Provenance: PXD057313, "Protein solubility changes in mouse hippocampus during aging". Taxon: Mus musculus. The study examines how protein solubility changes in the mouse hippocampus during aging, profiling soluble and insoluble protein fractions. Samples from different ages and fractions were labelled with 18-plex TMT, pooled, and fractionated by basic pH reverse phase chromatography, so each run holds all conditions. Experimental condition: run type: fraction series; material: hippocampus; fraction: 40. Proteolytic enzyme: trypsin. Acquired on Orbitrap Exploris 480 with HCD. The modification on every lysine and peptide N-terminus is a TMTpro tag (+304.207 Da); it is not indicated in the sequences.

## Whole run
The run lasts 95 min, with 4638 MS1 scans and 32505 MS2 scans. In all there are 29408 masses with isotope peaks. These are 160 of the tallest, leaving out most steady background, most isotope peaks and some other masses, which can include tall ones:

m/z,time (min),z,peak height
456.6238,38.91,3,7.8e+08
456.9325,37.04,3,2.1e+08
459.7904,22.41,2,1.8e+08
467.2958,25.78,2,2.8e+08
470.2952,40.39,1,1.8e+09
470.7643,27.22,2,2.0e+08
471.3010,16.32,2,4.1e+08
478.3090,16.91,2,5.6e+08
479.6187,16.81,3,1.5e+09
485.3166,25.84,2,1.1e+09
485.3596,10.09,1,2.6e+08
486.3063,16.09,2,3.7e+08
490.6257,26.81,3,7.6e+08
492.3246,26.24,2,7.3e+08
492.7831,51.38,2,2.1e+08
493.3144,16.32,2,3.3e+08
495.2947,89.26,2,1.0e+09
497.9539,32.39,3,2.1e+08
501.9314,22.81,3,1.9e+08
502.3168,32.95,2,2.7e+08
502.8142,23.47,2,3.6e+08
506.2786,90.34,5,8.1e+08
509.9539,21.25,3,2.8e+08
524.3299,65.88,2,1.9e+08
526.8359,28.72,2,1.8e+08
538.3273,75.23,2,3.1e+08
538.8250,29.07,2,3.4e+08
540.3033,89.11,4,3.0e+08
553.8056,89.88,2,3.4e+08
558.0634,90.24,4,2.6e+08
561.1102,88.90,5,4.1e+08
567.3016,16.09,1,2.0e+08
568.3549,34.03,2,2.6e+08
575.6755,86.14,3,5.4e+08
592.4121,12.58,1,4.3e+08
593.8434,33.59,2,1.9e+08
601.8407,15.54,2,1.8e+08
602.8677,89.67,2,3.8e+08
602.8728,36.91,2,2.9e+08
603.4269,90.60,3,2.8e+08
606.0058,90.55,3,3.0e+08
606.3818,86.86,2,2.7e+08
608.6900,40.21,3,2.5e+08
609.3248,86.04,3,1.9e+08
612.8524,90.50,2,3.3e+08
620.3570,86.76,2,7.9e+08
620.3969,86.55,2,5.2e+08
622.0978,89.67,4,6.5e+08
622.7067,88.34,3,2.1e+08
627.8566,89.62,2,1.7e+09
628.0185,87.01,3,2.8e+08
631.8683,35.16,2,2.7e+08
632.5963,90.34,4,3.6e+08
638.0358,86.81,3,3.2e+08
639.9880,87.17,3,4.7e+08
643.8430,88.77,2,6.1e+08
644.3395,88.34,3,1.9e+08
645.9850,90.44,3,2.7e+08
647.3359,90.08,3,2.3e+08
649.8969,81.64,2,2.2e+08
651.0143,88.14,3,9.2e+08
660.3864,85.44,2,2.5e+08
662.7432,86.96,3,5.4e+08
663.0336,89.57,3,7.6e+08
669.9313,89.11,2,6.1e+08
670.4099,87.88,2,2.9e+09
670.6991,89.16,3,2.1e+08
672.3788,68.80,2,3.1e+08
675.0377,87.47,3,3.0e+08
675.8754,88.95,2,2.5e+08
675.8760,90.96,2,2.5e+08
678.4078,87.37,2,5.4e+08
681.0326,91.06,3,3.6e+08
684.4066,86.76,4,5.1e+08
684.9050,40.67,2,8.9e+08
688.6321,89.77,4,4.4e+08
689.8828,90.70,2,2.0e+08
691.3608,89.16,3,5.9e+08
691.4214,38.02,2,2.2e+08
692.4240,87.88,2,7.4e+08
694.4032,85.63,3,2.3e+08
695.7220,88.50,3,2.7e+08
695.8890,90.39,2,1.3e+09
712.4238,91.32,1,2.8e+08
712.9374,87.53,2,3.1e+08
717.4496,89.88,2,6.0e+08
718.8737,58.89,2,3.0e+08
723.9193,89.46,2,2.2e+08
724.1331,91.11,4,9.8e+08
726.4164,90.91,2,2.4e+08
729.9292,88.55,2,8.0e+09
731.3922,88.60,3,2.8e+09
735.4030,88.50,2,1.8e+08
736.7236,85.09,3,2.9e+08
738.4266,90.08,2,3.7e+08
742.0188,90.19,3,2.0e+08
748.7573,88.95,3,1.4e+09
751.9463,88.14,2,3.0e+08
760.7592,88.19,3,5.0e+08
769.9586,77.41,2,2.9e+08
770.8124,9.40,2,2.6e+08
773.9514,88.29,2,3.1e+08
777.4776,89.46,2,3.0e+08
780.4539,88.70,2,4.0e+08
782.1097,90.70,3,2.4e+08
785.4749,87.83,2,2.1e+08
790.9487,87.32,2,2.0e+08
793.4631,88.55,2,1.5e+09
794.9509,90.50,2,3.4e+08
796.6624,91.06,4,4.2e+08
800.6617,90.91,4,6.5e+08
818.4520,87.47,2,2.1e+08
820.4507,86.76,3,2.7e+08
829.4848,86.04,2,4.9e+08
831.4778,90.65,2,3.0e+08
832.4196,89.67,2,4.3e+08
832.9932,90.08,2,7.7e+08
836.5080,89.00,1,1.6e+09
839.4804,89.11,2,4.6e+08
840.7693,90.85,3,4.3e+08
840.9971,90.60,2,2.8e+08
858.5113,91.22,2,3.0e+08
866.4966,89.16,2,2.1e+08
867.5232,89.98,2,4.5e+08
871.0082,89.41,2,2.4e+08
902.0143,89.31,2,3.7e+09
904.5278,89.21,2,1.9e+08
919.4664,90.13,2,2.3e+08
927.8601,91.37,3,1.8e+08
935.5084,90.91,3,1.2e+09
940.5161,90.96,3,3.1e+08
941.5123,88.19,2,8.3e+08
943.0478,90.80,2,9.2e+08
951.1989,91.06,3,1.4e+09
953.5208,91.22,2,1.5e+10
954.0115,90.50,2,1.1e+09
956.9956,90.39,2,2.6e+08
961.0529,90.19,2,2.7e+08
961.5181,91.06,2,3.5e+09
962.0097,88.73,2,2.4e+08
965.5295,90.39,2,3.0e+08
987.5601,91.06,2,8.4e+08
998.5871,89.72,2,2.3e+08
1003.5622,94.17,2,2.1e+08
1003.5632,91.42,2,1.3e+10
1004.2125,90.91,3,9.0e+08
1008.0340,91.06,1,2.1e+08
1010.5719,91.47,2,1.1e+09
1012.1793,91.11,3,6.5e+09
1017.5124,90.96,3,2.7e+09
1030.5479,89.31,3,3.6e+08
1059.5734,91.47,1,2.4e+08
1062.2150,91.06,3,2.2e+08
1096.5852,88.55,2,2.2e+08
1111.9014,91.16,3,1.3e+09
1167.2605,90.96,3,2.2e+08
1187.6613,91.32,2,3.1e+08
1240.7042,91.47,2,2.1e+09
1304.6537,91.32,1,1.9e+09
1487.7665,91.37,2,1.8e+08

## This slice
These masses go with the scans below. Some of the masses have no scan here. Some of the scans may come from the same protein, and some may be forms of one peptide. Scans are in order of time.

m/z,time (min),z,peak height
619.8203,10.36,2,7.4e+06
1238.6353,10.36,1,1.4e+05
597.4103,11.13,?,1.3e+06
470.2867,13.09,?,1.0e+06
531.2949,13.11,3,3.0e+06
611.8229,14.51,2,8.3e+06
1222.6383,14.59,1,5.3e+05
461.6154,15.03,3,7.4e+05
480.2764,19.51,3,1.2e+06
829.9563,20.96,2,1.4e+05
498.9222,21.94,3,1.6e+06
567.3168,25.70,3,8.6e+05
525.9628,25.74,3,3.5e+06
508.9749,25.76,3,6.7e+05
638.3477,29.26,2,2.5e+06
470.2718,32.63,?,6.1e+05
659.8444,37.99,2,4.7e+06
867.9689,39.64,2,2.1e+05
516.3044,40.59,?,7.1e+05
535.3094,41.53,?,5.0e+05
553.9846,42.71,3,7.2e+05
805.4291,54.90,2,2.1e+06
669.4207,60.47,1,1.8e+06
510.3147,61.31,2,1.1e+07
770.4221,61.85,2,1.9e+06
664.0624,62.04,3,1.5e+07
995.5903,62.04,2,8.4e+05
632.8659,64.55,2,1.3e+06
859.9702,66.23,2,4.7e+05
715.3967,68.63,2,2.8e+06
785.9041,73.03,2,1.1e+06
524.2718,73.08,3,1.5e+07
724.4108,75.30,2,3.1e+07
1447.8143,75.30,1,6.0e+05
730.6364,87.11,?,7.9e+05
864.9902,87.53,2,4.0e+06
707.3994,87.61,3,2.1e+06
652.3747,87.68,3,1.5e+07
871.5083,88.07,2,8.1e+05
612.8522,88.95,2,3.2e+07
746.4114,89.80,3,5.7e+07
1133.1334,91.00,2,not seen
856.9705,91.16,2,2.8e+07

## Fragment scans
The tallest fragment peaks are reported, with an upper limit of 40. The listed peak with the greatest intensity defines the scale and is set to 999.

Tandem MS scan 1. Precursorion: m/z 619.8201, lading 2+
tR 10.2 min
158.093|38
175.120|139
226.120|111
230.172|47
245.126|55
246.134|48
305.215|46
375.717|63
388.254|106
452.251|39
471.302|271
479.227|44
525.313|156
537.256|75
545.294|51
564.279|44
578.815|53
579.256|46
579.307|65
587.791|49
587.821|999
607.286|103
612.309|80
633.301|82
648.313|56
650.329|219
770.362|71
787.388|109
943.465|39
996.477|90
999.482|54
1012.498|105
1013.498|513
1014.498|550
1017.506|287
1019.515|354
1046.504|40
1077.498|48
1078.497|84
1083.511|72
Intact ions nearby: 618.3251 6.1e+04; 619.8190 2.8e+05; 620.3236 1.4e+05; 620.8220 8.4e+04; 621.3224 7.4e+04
Interpreted peaks:
mz,ion
175.120,y1
650.329,y5
787.388,y6
452.251,b1
158.093,y1-17
245.126,y2-17
633.301,y5-17
770.362,y6-17
525.313,b2-64
1046.504,b6-18
587.821,prec-64(2+)
305.215,intact tag
Best match: M(+15.99)HPQYSR, highly likely
Source protein: Hexokinase-1 (Hk1, P17710)

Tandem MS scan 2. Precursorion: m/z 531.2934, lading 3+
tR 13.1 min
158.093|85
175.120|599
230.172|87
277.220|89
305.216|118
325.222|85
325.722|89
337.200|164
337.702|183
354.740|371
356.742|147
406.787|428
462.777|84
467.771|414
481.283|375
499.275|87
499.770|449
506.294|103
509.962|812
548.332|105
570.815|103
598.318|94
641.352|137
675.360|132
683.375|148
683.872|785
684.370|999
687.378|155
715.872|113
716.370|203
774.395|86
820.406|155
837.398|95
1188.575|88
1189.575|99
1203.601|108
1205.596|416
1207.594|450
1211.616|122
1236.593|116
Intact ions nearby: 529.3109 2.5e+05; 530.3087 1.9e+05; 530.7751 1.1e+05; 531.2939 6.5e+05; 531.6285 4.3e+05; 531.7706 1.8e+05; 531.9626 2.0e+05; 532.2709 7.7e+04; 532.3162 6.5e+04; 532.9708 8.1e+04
Interpreted peaks:
mz,ion
175.120,y1
354.740,y3(2+)
462.777,y5(2+)
506.294,y6(2+)
570.815,y7(2+)
158.093,y1-17
820.406,b5-64
509.962,prec-64(3+)
305.216,intact tag
Best match: M(+15.99)ESTDTKR, highly likely
Source protein: YTH domain-containing protein 1 (Ythdc1, E9Q5K9)

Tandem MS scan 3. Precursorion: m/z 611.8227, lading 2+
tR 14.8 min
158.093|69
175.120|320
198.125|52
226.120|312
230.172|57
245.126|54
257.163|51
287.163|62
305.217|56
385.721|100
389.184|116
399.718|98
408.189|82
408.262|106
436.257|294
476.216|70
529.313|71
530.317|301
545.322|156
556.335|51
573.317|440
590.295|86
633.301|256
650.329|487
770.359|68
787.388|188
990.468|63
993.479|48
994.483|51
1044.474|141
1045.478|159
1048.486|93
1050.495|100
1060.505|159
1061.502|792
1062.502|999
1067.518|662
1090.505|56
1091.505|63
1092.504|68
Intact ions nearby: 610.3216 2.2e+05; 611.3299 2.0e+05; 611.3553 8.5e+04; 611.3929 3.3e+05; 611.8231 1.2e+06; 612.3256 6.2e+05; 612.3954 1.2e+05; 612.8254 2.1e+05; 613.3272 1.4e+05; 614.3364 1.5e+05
Against scan 1, the neutral mass is about 15.99 Da lighter. The peaks in common include scan 1's y1, y5 and y6. Shifted by that mass: that scan's b1 to 436.257.
Interpreted peaks:
mz,ion
175.120,y1
650.329,y5
787.388,y6
436.257,b1
573.317,b2
399.718,b4(2+)
158.093,y1-17
245.126,y2-17
408.189,y3-17
633.301,y5-17
770.359,y6-17
408.262,a1
545.322,a2
389.184,PQY internal
476.216,PQYS internal
305.217,intact tag
Best match: MHPQYSR, almost certain
Source protein: Hexokinase-1 (Hk1, P17710)

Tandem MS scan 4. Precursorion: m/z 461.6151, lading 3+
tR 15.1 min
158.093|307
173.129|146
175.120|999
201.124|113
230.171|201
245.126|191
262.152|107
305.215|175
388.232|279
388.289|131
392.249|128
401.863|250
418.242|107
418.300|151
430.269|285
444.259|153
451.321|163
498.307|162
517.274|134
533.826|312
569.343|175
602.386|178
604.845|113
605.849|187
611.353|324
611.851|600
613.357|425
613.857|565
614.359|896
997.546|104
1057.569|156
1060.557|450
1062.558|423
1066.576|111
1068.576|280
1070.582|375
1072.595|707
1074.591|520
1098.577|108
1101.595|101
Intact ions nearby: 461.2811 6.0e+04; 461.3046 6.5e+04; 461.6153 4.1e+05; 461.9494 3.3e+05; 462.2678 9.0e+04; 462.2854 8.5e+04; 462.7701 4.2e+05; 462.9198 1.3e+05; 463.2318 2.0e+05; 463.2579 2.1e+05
Interpreted peaks:
mz,ion
175.120,y1
388.232,y4
517.274,y5
498.307,b3(2+)
533.826,b4(2+)
569.343,b5(2+)
158.093,y1-17
305.215,intact tag
Best match: KEEAAAR, almost certain
Source protein: E3 ubiquitin-protein ligase ZNF598 (Znf598, Q80YR4)

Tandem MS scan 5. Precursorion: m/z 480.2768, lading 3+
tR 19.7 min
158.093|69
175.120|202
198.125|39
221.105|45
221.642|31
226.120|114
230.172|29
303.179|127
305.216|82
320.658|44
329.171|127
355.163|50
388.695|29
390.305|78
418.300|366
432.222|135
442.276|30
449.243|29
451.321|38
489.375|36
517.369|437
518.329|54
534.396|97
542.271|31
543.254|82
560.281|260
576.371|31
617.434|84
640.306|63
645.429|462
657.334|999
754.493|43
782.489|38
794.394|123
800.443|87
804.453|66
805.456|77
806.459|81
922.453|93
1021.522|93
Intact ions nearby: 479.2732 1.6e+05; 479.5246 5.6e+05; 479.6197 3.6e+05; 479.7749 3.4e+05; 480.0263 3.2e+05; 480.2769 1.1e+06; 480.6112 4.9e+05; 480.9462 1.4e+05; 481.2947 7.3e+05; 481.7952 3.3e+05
Interpreted peaks:
mz,ion
175.120,y1
303.179,y3
432.222,y4
560.281,y5
657.334,y6
329.171,y6(2+)
794.394,y7
922.453,y8
1021.522,y9
418.300,b1
517.369,b2
645.429,b3
782.489,b4
158.093,y1-17
542.271,y5-18
543.254,y5-17
640.306,y6-17
320.658,y6-17(2+)
388.695,y7-18(2+)
390.305,a1
489.375,a2
617.434,a3
754.493,a4
198.125,PQ-28 internal
226.120,PQ internal
355.163,PQE internal
305.216,intact tag
Best match: LVQHPQEGAR, almost certain
Source protein: Protein phosphatase Slingshot homolog 1 (Ssh1, Q76I79)

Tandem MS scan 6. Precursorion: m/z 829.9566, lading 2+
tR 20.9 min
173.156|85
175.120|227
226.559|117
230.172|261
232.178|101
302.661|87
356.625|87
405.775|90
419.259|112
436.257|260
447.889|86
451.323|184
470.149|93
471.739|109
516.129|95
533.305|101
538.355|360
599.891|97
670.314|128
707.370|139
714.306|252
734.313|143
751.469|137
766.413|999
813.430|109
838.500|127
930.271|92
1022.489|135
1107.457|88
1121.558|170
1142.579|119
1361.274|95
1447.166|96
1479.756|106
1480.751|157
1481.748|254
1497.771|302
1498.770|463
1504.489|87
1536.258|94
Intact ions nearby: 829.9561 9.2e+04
Interpreted peaks:
mz,ion
451.323,y1
538.355,y2
751.469,y4
838.500,y5
419.259,b1
533.305,b2
707.370,b4
1022.489,b7
1121.558,b8
Best match: NNSSNSNVSK, almost certain
Source protein: Bromodomain-containing protein 4 (Brd4, Q9ESU6)

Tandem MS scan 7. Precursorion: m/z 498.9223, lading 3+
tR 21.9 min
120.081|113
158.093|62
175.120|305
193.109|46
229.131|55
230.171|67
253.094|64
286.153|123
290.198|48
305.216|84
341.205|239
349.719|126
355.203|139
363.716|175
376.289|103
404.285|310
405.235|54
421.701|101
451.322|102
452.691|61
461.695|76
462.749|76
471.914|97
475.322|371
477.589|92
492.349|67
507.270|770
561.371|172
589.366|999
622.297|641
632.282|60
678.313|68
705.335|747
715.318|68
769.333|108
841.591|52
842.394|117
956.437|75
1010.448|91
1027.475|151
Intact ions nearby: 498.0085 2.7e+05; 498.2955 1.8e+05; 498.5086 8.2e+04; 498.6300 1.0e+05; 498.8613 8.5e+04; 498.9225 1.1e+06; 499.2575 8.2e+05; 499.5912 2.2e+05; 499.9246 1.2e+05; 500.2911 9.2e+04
Interpreted peaks:
mz,ion
175.120,y1
507.270,y4
622.297,y5
769.333,y6
404.285,b1
475.322,b2
589.366,b3
363.716,b4(2+)
158.093,y1-17
286.153,y2-17
705.335,y6-64
842.394,y7-64
956.437,y8-64
1027.475,y9-64
355.203,b4-17(2+)
376.289,a1
561.371,a3
477.589,prec-64(3+)
120.081,Imm-F
305.216,intact tag
Best match: VANHM(+15.99)DGFQR, almost certain
Source protein: Phosphatidylinositol-3-phosphatase SAC1 (Sacm1l, Q9EP69)

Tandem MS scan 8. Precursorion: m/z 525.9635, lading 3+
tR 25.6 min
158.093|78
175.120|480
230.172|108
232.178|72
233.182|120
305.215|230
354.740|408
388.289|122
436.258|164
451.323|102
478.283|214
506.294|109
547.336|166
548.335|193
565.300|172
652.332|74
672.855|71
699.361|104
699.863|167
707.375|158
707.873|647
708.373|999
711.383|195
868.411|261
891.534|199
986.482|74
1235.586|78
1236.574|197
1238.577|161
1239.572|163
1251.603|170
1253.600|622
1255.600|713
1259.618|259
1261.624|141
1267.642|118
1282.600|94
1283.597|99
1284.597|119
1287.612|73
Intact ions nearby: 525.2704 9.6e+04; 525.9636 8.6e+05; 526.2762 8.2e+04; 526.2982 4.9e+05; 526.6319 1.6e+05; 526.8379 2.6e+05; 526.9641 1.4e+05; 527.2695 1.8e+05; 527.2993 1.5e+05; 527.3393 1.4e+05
Relative to scan 2, this peptide measures about 15.99 Da lighter. Shared peaks include scan 2's y1, y3(2+) and y6(2+).
Interpreted peaks:
mz,ion
175.120,y1
354.740,y3(2+)
506.294,y6(2+)
436.258,b1
565.300,b2
652.332,b3
868.411,b5
158.093,y1-17
305.215,intact tag
Best match: MESTDTKR, almost certain
Source protein: YTH domain-containing protein 1 (Ythdc1, E9Q5K9)

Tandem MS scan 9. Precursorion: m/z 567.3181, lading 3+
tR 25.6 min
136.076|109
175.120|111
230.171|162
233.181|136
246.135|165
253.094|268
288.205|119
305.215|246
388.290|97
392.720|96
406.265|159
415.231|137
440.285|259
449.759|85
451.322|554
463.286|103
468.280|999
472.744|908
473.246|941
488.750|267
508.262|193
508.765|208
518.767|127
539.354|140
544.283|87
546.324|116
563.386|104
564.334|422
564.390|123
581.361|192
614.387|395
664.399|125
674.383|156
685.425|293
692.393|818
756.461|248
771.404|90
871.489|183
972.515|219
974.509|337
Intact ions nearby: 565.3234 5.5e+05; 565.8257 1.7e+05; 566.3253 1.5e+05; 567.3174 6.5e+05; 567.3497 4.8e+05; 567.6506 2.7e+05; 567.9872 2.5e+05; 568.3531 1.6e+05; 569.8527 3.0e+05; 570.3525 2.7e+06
Interpreted peaks:
mz,ion
451.322,y1
614.387,y2
685.425,y3
756.461,y4
871.489,y5
406.265,b1
463.286,b2
564.334,b3
692.393,b4
415.231,b5(2+)
472.744,b6(2+)
508.262,b7(2+)
546.324,b3-18
674.383,b4-18
664.399,a4
253.094,HD internal
136.076,Imm-Y
305.215,intact tag
473.246,b6(2+) M+1
508.765,b7(2+) M+1
Best match: TGTQHDAAYK, almost certain
Source protein: Unconventional myosin-IXa (Myo9a, Q8C170)

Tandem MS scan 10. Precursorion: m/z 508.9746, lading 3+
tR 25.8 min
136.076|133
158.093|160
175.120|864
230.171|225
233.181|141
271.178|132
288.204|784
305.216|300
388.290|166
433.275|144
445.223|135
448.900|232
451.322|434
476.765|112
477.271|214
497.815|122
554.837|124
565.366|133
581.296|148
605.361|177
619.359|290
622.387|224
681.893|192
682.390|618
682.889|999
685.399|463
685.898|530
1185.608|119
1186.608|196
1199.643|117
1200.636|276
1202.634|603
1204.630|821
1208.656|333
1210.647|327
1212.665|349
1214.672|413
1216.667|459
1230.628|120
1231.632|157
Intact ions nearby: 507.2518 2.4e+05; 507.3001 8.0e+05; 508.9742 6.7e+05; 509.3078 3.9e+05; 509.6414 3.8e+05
Interpreted peaks:
mz,ion
175.120,y1
288.204,y2
433.275,b1
497.815,b3(2+)
554.837,b4(2+)
619.359,b5(2+)
158.093,y1-17
271.178,y2-17
305.216,intact tag
Best match: QEKNELR, almost certain
Source protein: WD repeat-containing protein 47 (Wdr47, Q8CGF6)

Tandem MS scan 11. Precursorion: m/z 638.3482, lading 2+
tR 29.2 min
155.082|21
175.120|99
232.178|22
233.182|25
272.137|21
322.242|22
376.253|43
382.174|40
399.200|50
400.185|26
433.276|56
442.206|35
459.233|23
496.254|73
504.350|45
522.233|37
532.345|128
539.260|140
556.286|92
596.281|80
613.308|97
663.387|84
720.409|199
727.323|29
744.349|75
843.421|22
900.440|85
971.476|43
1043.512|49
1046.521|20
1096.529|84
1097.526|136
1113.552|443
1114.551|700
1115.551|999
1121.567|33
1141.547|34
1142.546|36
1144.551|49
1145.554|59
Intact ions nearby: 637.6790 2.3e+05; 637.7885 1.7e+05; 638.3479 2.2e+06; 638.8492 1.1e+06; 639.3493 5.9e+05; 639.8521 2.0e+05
Interpreted peaks:
mz,ion
175.120,y1
459.233,y4
556.286,y5
613.308,y6
744.349,y7
843.421,y8
900.440,y9
376.253,b1
433.276,b2
532.345,b3
663.387,b4
720.409,b5
272.137,y2-17
442.206,y4-17
539.260,y5-17
596.281,y6-17
727.323,y7-17
504.350,a3
382.174,PP(+15.99)GN internal
Best match: AGVMGPP(+15.99)GNR, almost certain
Source protein: Collagen alpha-2(I) chain (Col1a2, Q01149)

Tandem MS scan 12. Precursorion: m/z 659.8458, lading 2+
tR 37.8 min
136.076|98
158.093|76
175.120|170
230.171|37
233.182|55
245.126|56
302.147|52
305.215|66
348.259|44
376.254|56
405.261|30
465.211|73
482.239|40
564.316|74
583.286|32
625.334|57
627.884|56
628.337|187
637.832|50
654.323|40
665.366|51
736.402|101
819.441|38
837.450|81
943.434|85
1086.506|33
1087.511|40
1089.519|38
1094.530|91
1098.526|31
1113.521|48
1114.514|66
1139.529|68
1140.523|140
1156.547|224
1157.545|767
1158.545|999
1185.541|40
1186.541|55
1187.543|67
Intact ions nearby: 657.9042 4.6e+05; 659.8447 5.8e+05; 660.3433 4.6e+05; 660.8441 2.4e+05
Interpreted peaks:
mz,ion
175.120,y1
482.239,y4
583.286,y5
654.323,y6
943.434,y9
376.254,b1
564.316,b3
665.366,b4
736.402,b5
837.450,b6
158.093,y1-17
245.126,y2-17
302.147,y3-17
465.211,y4-17
819.441,b6-18
348.259,a1
136.076,Imm-Y
305.215,intact tag
Best match: AGMTATYGSR, almost certain
Source protein: Plakophilin-2 (Pkp2, Q9CQ73)

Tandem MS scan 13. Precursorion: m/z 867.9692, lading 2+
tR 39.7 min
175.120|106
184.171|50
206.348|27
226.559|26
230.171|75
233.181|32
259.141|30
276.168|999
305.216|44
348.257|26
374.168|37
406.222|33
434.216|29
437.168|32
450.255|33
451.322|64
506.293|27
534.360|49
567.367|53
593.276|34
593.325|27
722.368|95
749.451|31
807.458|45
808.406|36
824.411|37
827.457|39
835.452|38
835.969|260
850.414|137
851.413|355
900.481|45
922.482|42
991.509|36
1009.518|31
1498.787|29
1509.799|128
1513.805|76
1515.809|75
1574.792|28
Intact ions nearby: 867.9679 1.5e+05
Interpreted peaks:
mz,ion
451.322,y1
900.481,y5
506.293,b2
593.325,b3
722.368,b4
835.452,b5
922.482,b6
1009.518,b7
534.360,y2-64
749.451,y4-64
991.509,b7-18
807.458,a5
835.969,prec-64(2+)
305.216,intact tag
Best match: SNSEISSQM(+15.99)K, highly likely
Source protein: Adenomatous polyposis coli protein (Apc, Q61315)

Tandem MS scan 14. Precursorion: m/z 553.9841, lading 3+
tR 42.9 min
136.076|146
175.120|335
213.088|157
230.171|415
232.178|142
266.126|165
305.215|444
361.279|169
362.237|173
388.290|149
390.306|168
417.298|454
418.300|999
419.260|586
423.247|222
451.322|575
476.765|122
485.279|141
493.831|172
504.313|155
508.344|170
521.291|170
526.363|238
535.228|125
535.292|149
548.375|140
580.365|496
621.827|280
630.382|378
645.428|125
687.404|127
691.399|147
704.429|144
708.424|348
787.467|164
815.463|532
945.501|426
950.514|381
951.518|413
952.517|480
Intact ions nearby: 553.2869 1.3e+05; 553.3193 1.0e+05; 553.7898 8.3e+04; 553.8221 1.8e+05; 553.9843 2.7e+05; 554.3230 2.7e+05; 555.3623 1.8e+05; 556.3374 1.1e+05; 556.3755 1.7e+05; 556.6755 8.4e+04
Interpreted peaks:
mz,ion
451.322,y1
580.365,y2
708.424,y3
423.247,y4(2+)
621.827,y8(2+)
418.300,b1
630.382,b3
687.404,b4
815.463,b5
952.517,b6
476.765,b6(2+)
691.399,y3-17
390.306,a1
787.467,a5
213.088,PD internal
266.126,QH internal
535.228,PDGQH internal
305.215,intact tag
Best match: LPDGQHQEK, almost certain
Source protein: Myotubularin-related protein 13 (Sbf2, E9PXF8)

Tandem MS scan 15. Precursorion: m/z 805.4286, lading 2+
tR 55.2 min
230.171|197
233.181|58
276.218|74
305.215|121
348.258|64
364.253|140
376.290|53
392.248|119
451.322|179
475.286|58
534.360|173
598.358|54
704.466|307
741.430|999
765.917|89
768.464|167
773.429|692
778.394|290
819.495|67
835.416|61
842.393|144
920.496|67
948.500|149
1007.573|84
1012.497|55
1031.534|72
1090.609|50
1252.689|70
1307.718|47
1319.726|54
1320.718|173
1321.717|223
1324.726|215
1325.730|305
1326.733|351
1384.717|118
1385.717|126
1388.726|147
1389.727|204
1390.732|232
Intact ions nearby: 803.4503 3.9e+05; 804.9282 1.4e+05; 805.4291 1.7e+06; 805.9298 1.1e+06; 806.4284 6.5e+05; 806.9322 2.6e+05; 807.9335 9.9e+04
Interpreted peaks:
mz,ion
451.322,y1
598.358,y2
768.464,y4
392.248,b1
842.393,b5
1012.497,b7
534.360,y2-64
704.466,y4-64
819.495,y5-64
1007.573,y7-64
475.286,b2-64
778.394,b5-64
835.416,b6-64
948.500,b7-64
364.253,a1
773.429,prec-64(2+)
305.215,intact tag
Best match: SM(+15.99)STDGLM(+15.99)K, highly likely
Source protein: Citrate synthase, mitochondrial (Cs, Q9CZU6)

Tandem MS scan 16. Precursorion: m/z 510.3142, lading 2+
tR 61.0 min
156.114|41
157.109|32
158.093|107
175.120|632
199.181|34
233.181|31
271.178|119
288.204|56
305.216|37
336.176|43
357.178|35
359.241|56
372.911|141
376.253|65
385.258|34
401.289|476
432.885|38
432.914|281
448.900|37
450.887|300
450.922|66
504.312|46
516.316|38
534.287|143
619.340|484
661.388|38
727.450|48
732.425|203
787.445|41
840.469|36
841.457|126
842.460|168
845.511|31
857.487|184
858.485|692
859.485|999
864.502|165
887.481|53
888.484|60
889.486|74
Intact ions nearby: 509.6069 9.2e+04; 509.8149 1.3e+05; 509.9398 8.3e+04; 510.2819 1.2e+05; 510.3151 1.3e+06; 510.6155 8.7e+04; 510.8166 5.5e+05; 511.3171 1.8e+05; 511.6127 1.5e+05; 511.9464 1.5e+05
Interpreted peaks:
mz,ion
175.120,y1
288.204,y2
401.289,y3
516.316,y4
376.253,b1
504.312,b3
619.340,b4
732.425,b5
845.511,b6
157.109,y1-18
158.093,y1-17
271.178,y2-17
357.178,AGDL internal
305.216,intact tag
Best match: AAGDLLR, more likely than not
Source protein: Disks large-associated protein 5 (Dlgap5, Q8K4R9), if the peptide is right

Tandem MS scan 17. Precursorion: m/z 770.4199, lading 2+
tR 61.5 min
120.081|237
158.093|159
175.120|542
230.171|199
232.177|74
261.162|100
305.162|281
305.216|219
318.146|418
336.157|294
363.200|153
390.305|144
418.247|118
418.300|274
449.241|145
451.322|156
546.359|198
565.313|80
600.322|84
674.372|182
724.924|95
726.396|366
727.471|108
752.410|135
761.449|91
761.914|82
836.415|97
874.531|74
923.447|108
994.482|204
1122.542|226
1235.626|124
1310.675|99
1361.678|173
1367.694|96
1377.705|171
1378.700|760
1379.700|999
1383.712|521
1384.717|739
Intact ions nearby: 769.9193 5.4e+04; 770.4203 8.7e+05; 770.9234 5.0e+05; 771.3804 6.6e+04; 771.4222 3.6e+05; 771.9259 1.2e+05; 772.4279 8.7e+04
Interpreted peaks:
mz,ion
175.120,y1
363.200,y3
836.415,y8
923.447,y9
994.482,y10
1122.542,y11
418.300,b1
546.359,b2
761.449,b5
874.531,b6
158.093,y1-17
390.305,a1
761.914,prec-17(2+)
305.216,intact tag
Best match: LQASGLSSESTR, almost certain
Source protein: Adenomatous polyposis coli protein (Apc, Q61315)

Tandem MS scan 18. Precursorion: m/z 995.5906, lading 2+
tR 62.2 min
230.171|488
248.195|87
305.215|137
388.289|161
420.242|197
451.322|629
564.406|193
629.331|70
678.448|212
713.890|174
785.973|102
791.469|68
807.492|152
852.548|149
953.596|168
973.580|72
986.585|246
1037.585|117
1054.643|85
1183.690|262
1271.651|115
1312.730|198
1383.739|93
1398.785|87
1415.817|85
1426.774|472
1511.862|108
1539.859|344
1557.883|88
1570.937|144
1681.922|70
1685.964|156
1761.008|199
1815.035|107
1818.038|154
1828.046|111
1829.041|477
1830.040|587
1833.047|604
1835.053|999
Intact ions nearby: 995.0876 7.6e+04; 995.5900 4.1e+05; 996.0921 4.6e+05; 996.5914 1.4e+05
Interpreted peaks:
mz,ion
451.322,y1
564.406,y2
678.448,y3
807.492,y4
1037.585,y6
1570.937,y8
785.973,y8(2+)
420.242,b1
852.548,b2
953.596,b3
1054.643,b4
1183.690,b5
1312.730,b6
1426.774,b7
713.890,b7(2+)
1539.859,b8
1398.785,a7
1511.862,a8
986.585,prec-18(2+)
305.215,intact tag
Best match: DKTTEENIK, almost certain
Source protein: Hsc70-interacting protein (St13, Q99L47)

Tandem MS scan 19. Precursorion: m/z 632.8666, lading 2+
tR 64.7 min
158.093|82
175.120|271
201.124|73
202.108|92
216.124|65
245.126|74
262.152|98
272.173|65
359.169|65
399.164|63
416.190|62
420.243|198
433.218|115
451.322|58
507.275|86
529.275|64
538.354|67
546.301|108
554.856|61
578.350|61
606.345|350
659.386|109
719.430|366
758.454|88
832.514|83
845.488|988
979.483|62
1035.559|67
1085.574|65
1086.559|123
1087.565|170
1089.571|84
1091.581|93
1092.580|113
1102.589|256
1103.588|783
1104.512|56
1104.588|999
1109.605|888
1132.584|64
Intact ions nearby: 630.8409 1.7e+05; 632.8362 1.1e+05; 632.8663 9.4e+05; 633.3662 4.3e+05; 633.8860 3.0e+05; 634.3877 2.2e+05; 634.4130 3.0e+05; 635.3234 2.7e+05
Interpreted peaks:
mz,ion
175.120,y1
262.152,y2
433.218,y4
546.301,y5
659.386,y6
758.454,y7
845.488,y8
420.243,b1
507.275,b2
606.345,b3
719.430,b4
832.514,b5
158.093,y1-17
245.126,y2-17
359.169,y3-17
416.190,y4-17
529.275,y5-17
578.350,a3
Best match: DSVLLGNSR, almost certain
Source protein: Adenomatous polyposis coli protein (Apc, Q61315)

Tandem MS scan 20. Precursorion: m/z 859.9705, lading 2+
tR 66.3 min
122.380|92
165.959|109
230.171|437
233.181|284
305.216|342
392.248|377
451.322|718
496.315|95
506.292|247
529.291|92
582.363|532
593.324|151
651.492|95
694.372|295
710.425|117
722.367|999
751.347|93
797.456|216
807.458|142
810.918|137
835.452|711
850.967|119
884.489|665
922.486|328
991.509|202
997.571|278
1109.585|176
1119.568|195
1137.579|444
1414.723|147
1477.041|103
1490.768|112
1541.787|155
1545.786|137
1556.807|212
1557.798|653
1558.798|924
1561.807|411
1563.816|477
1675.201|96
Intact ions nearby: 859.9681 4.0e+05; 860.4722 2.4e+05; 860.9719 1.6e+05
Relative to scan 13, this peptide measures about 16.00 Da lighter. Shared peaks include that scan's b2, b3, b4, b5, b6 and y1. Moved by the same mass: scan 13's y5 to 884.489.
Interpreted peaks:
mz,ion
451.322,y1
582.363,y2
710.425,y3
797.456,y4
884.489,y5
997.571,y6
392.248,b1
506.292,b2
593.324,b3
722.367,b4
835.452,b5
922.486,b6
1137.579,b8
1109.585,y7-17
991.509,b7-18
1119.568,b8-18
694.372,a4
807.458,a5
850.967,prec-18(2+)
305.216,intact tag
Best match: SNSEISSQMK, almost certain
Source protein: Adenomatous polyposis coli protein (Apc, Q61315)

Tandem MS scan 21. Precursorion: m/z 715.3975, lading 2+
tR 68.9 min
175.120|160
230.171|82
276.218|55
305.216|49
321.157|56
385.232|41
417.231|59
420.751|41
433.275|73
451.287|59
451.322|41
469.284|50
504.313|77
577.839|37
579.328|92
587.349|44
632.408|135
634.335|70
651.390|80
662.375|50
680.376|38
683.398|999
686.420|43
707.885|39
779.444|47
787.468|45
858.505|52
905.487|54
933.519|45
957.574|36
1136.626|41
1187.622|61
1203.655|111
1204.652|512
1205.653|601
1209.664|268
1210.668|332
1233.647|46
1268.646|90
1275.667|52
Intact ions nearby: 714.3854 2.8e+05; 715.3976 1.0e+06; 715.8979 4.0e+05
Interpreted peaks:
mz,ion
175.120,y1
579.328,y5
680.376,y6
779.444,y7
433.275,b2
504.313,b3
321.157,y2-17
933.519,y9-64
587.349,b4-64
686.420,b5-64
787.468,b6-64
858.505,b7-64
957.574,b8-64
683.398,prec-64(2+)
305.216,intact tag
Best match: GAAM(+15.99)VTAVAYR, highly likely
Source protein: Hexokinase-1 (Hk1, P17710) (or a close relative)

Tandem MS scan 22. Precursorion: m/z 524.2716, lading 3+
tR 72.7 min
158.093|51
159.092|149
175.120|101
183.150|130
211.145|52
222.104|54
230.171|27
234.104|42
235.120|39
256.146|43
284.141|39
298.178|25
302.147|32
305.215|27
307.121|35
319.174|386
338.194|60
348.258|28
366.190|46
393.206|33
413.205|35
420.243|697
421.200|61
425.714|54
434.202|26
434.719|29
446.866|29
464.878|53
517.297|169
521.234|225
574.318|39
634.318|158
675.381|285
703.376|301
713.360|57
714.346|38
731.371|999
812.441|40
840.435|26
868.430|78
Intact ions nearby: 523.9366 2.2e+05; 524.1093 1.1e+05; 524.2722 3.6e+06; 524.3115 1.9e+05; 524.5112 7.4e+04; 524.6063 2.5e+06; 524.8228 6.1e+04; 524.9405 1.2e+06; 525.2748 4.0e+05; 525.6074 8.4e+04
Interpreted peaks:
mz,ion
175.120,y1
319.174,y3
434.202,y4
521.234,y5
634.318,y6
731.371,y7
366.190,y7(2+)
868.430,y8
434.719,y8(2+)
420.243,b1
517.297,b2
703.376,b3
840.435,b4
158.093,y1-17
302.147,y3-17
713.360,y7-18
714.346,y7-17
425.714,y8-18(2+)
675.381,a3
812.441,a4
183.150,PL-28 internal
211.145,PL internal
235.120,HP internal
256.146,PW-28 internal
284.141,PW internal
298.178,PLS internal
413.205,PLSD internal
421.200,PWH internal
159.092,Imm-W
305.215,intact tag
Best match: DPWHPLSDGSR, almost certain
Source protein: Chronophin (Pdxp, P60487)

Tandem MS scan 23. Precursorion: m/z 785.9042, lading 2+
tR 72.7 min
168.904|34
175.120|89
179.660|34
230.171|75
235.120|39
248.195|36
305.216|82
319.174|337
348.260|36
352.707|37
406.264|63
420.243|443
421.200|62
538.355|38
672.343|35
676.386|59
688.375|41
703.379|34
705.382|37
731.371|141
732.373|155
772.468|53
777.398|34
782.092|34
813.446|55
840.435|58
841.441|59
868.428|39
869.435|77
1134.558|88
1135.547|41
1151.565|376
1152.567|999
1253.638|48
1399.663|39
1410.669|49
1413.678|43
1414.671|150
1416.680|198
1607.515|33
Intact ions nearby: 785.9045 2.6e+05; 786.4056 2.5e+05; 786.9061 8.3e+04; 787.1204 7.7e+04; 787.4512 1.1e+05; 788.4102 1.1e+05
The same neutral mass as scan 22, at another charge and at about the same time. Shared peaks include that scan's b1, b3, b4, y1, y3, y7 and y8.
Interpreted peaks:
mz,ion
175.120,y1
319.174,y3
731.371,y7
868.428,y8
1151.565,y10
420.243,b1
703.379,b3
840.435,b4
777.398,prec-17(2+)
421.200,PWH internal
305.216,intact tag
841.441,b4 M+1
Best match: DPWHPLSDGSR, almost certain
Source protein: Chronophin (Pdxp, P60487)

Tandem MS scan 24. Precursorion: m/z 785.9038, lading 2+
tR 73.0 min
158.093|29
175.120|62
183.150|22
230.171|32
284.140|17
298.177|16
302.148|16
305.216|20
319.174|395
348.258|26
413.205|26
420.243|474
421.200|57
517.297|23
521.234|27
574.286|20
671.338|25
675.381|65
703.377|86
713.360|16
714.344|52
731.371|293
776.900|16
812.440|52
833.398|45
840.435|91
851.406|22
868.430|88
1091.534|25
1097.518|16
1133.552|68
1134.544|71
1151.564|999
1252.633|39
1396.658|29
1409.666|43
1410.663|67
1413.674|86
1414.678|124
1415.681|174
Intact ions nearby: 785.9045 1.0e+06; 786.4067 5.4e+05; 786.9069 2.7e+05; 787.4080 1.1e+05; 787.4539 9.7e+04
The same neutral mass as scan 22, at another charge and at about the same time. Shared peaks include scan 22's b2, b3, b4, y1, y3, y5, y7 and y8.
Interpreted peaks:
mz,ion
175.120,y1
319.174,y3
521.234,y5
731.371,y7
868.430,y8
1151.564,y10
420.243,b1
517.297,b2
703.377,b3
840.435,b4
1252.633,b8
158.093,y1-17
302.148,y3-17
713.360,y7-18
714.344,y7-17
851.406,y8-17
1133.552,y10-18
1134.544,y10-17
675.381,a3
812.440,a4
776.900,prec-18(2+)
284.140,PW internal
298.177,PLS internal
413.205,PLSD internal
421.200,PWH internal
305.216,intact tag
Best match: DPWHPLSDGSR, almost certain
Source protein: Chronophin (Pdxp, P60487)

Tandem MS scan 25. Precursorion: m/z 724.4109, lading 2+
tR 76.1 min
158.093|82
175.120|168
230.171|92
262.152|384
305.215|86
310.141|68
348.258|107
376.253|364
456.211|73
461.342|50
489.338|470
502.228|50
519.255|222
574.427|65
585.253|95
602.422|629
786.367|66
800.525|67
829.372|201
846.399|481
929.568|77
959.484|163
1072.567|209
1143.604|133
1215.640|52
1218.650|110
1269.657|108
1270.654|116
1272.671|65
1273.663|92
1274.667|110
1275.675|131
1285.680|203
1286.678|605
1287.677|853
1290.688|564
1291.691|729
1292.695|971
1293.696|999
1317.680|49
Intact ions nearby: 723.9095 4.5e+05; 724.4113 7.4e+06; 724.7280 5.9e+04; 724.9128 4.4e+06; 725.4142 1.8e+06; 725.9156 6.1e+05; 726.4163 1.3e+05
Interpreted peaks:
mz,ion
175.120,y1
262.152,y2
519.255,y4
846.399,y7
959.484,y8
1072.567,y9
376.253,b1
489.338,b2
602.422,b3
800.525,b5
929.568,b6
158.093,y1-17
502.228,y4-17
829.372,y7-17
348.258,a1
461.342,a2
574.427,a3
456.211,PTEQ internal
585.253,PTEQE internal
305.215,intact tag
Best match: ALLPTEQESR, almost certain
Source protein: PHD finger protein 24 (Phf24, Q80TL4)

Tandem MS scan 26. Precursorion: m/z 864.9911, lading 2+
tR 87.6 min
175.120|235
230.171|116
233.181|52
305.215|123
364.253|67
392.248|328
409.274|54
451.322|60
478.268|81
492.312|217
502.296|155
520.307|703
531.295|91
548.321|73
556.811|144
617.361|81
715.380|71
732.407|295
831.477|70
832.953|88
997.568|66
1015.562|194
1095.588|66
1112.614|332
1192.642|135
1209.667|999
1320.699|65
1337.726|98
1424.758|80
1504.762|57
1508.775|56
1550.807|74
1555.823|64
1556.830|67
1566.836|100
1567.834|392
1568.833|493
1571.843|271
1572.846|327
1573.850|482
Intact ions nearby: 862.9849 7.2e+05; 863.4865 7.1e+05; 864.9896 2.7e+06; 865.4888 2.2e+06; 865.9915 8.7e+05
Interpreted peaks:
mz,ion
175.120,y1
548.321,y4
732.407,y6
831.477,y7
1015.562,y9
1112.614,y10
556.811,y10(2+)
1209.667,y11
1337.726,y12
392.248,b1
520.307,b2
617.361,b3
997.568,b7
531.295,y4-17
715.380,y6-17
1095.588,y10-17
1192.642,y11-17
1320.699,y12-17
502.296,b2-18
364.253,a1
492.312,a2
478.268,PPPSV internal
305.215,intact tag
Best match: SQPPPSVPSPYIR, almost certain
Source protein: Protein TANC1 (Tanc1, Q0VGY8)

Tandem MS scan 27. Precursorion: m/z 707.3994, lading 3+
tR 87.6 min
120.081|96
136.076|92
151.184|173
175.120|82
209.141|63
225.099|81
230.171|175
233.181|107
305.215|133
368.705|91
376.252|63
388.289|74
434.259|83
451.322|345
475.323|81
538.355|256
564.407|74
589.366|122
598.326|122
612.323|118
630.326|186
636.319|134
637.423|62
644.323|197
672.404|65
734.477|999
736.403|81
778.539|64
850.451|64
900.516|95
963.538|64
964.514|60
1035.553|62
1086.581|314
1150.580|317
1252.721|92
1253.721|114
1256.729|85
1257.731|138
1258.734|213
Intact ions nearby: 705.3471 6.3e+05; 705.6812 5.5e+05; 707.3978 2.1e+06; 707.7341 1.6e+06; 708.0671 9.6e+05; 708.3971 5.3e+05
Interpreted peaks:
mz,ion
451.322,y1
538.355,y2
637.423,y3
734.477,y4
376.252,b1
475.323,b2
589.366,b3
736.403,b4
964.514,b6
1035.553,b7
1150.580,b8
644.323,b9(2+)
672.404,b4-64
900.516,b6-64
1086.581,b8-64
305.215,intact tag
Best match: AVNM(+15.99)LDADHVPVSK, almost certain
Source protein: Plakophilin-2 (Pkp2, Q9CQ73)

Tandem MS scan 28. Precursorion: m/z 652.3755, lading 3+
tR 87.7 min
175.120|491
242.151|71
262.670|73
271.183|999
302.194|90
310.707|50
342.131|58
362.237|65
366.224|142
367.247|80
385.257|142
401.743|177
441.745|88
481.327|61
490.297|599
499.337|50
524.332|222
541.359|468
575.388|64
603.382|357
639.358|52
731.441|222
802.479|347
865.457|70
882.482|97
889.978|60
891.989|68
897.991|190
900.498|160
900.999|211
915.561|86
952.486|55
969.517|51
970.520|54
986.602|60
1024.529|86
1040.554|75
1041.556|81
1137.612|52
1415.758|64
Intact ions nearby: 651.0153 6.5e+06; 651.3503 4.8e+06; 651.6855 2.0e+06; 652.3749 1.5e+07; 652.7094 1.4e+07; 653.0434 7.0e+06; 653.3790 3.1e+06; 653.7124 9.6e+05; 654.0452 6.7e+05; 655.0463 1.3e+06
Interpreted peaks:
mz,ion
175.120,y1
541.359,y4
271.183,y4(2+)
882.482,y7
441.745,y7(2+)
969.517,y8
1040.554,y9
362.237,b1
490.297,b2
603.382,b3
731.441,b4
802.479,b5
915.561,b6
986.602,b7
524.332,y4-17
262.670,y4-17(2+)
639.358,y5-17
865.457,y7-17
952.486,y8-17
575.388,a3
242.151,QI internal
342.131,PED internal
367.247,PIR internal
970.520,y8 M+1
1041.556,y9 M+1
Best match: GQIQALASPEDPIRR, almost certain
Source protein: T-complex protein 11-like protein 1 (Tcp11l1, Q8BTG3)

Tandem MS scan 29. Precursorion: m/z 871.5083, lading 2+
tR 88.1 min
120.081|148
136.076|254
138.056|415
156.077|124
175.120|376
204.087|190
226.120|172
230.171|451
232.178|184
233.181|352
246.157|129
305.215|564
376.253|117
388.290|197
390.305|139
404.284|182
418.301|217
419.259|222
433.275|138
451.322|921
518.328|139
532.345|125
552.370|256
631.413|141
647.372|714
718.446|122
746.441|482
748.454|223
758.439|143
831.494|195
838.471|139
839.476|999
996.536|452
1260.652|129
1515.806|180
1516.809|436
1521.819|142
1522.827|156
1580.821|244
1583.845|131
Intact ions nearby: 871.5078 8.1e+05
Interpreted peaks:
mz,ion
451.322,y1
748.454,y4
376.253,b1
433.275,b2
532.345,b3
631.413,b4
831.494,b6
136.076,Imm-Y
305.215,intact tag
Best match: AGVVAEYPAEK, almost certain
Source protein: Regulator of G-protein signaling 12 (Rgs12, Q8CGE9)

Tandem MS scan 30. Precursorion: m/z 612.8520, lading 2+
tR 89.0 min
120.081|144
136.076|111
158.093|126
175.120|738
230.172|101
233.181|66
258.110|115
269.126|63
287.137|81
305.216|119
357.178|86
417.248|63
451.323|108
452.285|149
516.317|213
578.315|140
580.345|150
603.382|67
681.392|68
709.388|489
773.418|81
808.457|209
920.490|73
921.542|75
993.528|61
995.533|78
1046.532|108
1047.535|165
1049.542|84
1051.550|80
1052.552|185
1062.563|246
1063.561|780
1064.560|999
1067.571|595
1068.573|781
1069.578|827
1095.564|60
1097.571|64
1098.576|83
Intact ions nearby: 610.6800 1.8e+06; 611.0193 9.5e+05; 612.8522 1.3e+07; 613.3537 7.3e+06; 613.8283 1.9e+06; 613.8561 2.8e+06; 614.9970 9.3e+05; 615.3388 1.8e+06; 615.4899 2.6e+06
Interpreted peaks:
mz,ion
175.120,y1
417.248,y3
516.317,y4
773.418,y6
452.285,b1
580.345,b2
709.388,b3
808.457,b4
921.542,b5
158.093,y1-17
287.137,y2-17
681.392,a3
357.178,QEV internal
120.081,Imm-F
305.216,intact tag
Best match: FQEVLER, almost certain
Source protein: T-complex protein 11-like protein 1 (Tcp11l1, Q8BTG3)

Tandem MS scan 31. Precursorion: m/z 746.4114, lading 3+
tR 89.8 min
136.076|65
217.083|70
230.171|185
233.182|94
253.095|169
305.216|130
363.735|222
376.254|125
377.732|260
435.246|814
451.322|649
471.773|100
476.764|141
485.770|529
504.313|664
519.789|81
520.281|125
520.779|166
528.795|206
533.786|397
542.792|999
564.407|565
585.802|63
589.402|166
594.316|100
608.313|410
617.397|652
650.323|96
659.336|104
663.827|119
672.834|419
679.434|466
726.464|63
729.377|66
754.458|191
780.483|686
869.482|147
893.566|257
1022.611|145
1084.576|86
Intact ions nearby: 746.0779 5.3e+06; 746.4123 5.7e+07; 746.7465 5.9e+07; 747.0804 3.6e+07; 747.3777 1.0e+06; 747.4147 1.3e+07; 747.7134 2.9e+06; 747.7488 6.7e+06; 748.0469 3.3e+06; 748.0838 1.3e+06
Interpreted peaks:
mz,ion
451.322,y1
564.407,y2
679.434,y3
780.483,y4
893.566,y5
1022.611,y6
376.254,b1
504.313,b2
617.397,b3
754.458,b4
377.732,b4(2+)
869.482,b5
435.246,b5(2+)
485.770,b6(2+)
1084.576,b7
542.792,b7(2+)
608.313,b8(2+)
672.834,b9(2+)
729.377,b10(2+)
476.764,b6-18(2+)
533.786,b7-18(2+)
663.827,b9-18(2+)
589.402,a3
726.464,a4
217.083,DT internal
253.095,HD internal
305.216,intact tag
Best match: AQLHDTNMELTDLK, almost certain
Source protein: Protein phosphatase 1 regulatory subunit 12A (Ppp1r12a, Q9DBR7)

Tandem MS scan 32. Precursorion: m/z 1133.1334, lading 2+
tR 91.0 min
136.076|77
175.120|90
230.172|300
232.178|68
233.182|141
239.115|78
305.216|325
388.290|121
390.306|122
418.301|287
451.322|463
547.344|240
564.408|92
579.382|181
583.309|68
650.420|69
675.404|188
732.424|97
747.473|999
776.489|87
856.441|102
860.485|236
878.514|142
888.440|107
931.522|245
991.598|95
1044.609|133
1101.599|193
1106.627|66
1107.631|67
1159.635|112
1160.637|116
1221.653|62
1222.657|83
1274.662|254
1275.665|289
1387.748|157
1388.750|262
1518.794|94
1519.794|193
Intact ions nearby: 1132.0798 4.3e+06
Interpreted peaks:
mz,ion
451.322,y1
579.382,y2
650.420,y3
747.473,y4
878.514,y5
991.598,y6
1106.627,y7
1221.653,y8
418.301,b1
547.344,b2
675.404,b3
732.424,b4
860.485,b5
931.522,b6
1044.609,b7
1159.635,b8
1274.662,b9
1387.748,b10
1518.794,b11
1388.750,y10-17
390.306,a1
305.216,intact tag
1107.631,y7 M+1
1160.637,b8 M+1
1222.657,y8 M+1
1275.665,b9 M+1
Best match: LEQGQAIDDLMPAQK, almost certain
Source protein: Creatine kinase B-type (Ckb, Q04447)

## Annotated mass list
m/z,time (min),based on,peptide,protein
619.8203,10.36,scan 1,M(+15.99)HPQYSR,Hk1
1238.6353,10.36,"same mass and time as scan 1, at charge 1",M(+15.99)HPQYSR,Hk1
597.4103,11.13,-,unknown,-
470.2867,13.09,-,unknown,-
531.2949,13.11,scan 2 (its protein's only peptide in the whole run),M(+15.99)ESTDTKR,Ythdc1 (rests on one peptide)
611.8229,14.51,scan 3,MHPQYSR,Hk1
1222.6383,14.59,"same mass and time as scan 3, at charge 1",MHPQYSR,Hk1
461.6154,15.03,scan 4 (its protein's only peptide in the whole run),KEEAAAR,Znf598 (rests on one peptide)
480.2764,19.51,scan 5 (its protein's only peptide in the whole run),LVQHPQEGAR,Ssh1 (rests on one peptide)
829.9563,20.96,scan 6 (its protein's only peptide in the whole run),NNSSNSNVSK,Brd4 (rests on one peptide)
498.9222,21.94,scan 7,VANHM(+15.99)DGFQR,Sacm1l
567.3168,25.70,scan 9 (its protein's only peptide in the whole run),TGTQHDAAYK,Myo9a (rests on one peptide)
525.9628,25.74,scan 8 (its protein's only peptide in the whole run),MESTDTKR,Ythdc1 (rests on one peptide)
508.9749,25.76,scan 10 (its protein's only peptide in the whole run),QEKNELR,Wdr47 (rests on one peptide)
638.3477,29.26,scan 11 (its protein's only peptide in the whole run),AGVMGPP(+15.99)GNR,Col1a2 (rests on one peptide)
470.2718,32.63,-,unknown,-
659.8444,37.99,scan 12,AGMTATYGSR,Pkp2
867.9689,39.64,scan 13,SNSEISSQM(+15.99)K,Apc
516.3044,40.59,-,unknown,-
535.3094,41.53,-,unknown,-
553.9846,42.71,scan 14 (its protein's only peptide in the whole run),LPDGQHQEK,Sbf2 (rests on one peptide)
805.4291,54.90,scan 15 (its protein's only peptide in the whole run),SM(+15.99)STDGLM(+15.99)K,Cs (rests on one peptide)
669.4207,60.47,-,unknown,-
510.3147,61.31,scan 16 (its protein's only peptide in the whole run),AAGDLLR (uncertain),"Dlgap5, if the peptide is right (rests on one peptide)"
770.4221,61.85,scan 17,LQASGLSSESTR,Apc
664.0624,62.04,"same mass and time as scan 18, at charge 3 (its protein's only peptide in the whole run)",DKTTEENIK,St13 (rests on one peptide)
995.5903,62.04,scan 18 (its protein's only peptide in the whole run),DKTTEENIK,St13 (rests on one peptide)
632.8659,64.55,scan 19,DSVLLGNSR,Apc
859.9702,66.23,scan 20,SNSEISSQMK,Apc
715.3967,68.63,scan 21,GAAM(+15.99)VTAVAYR,Hk1 (or a close relative)
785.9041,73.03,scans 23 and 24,DPWHPLSDGSR,Pdxp
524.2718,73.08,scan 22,DPWHPLSDGSR,Pdxp
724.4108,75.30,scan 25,ALLPTEQESR,Phf24
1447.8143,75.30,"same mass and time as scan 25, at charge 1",ALLPTEQESR,Phf24
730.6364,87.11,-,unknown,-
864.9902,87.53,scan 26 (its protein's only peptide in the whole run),SQPPPSVPSPYIR,Tanc1 (rests on one peptide)
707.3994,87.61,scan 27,AVNM(+15.99)LDADHVPVSK,Pkp2
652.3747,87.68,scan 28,GQIQALASPEDPIRR,Tcp11l1
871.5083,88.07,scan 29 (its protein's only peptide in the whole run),AGVVAEYPAEK,Rgs12 (rests on one peptide)
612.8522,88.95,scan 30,FQEVLER,Tcp11l1
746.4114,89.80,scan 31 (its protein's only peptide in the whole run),AQLHDTNMELTDLK,Ppp1r12a (rests on one peptide)
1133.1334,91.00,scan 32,LEQGQAIDDLMPAQK,Ckb
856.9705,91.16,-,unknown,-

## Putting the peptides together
- Scans 1, 3 and 21: 2 peptides of Hexokinase-1 (Hk1, P17710). These scans cover residues 475-481 and 508-518 of its 974 residues. 1 of the peptides could also come from a close relative.
- Scans 12 and 27: 2 peptides of Plakophilin-2 (Pkp2, Q9CQ73). These scans cover residues 113-122 and 314-327 of its 795 residues.
- Scans 13, 17, 19 and 20: 3 peptides of Adenomatous polyposis coli protein (Apc, Q61315). These scans cover residues 364-372, 1335-1346 and 2205-2214 of its 2845 residues.
- Scans 28 and 30: 2 peptides of T-complex protein 11-like protein 1 (Tcp11l1, Q8BTG3). These scans cover residues 250-256 and 426-440 of its 509 residues.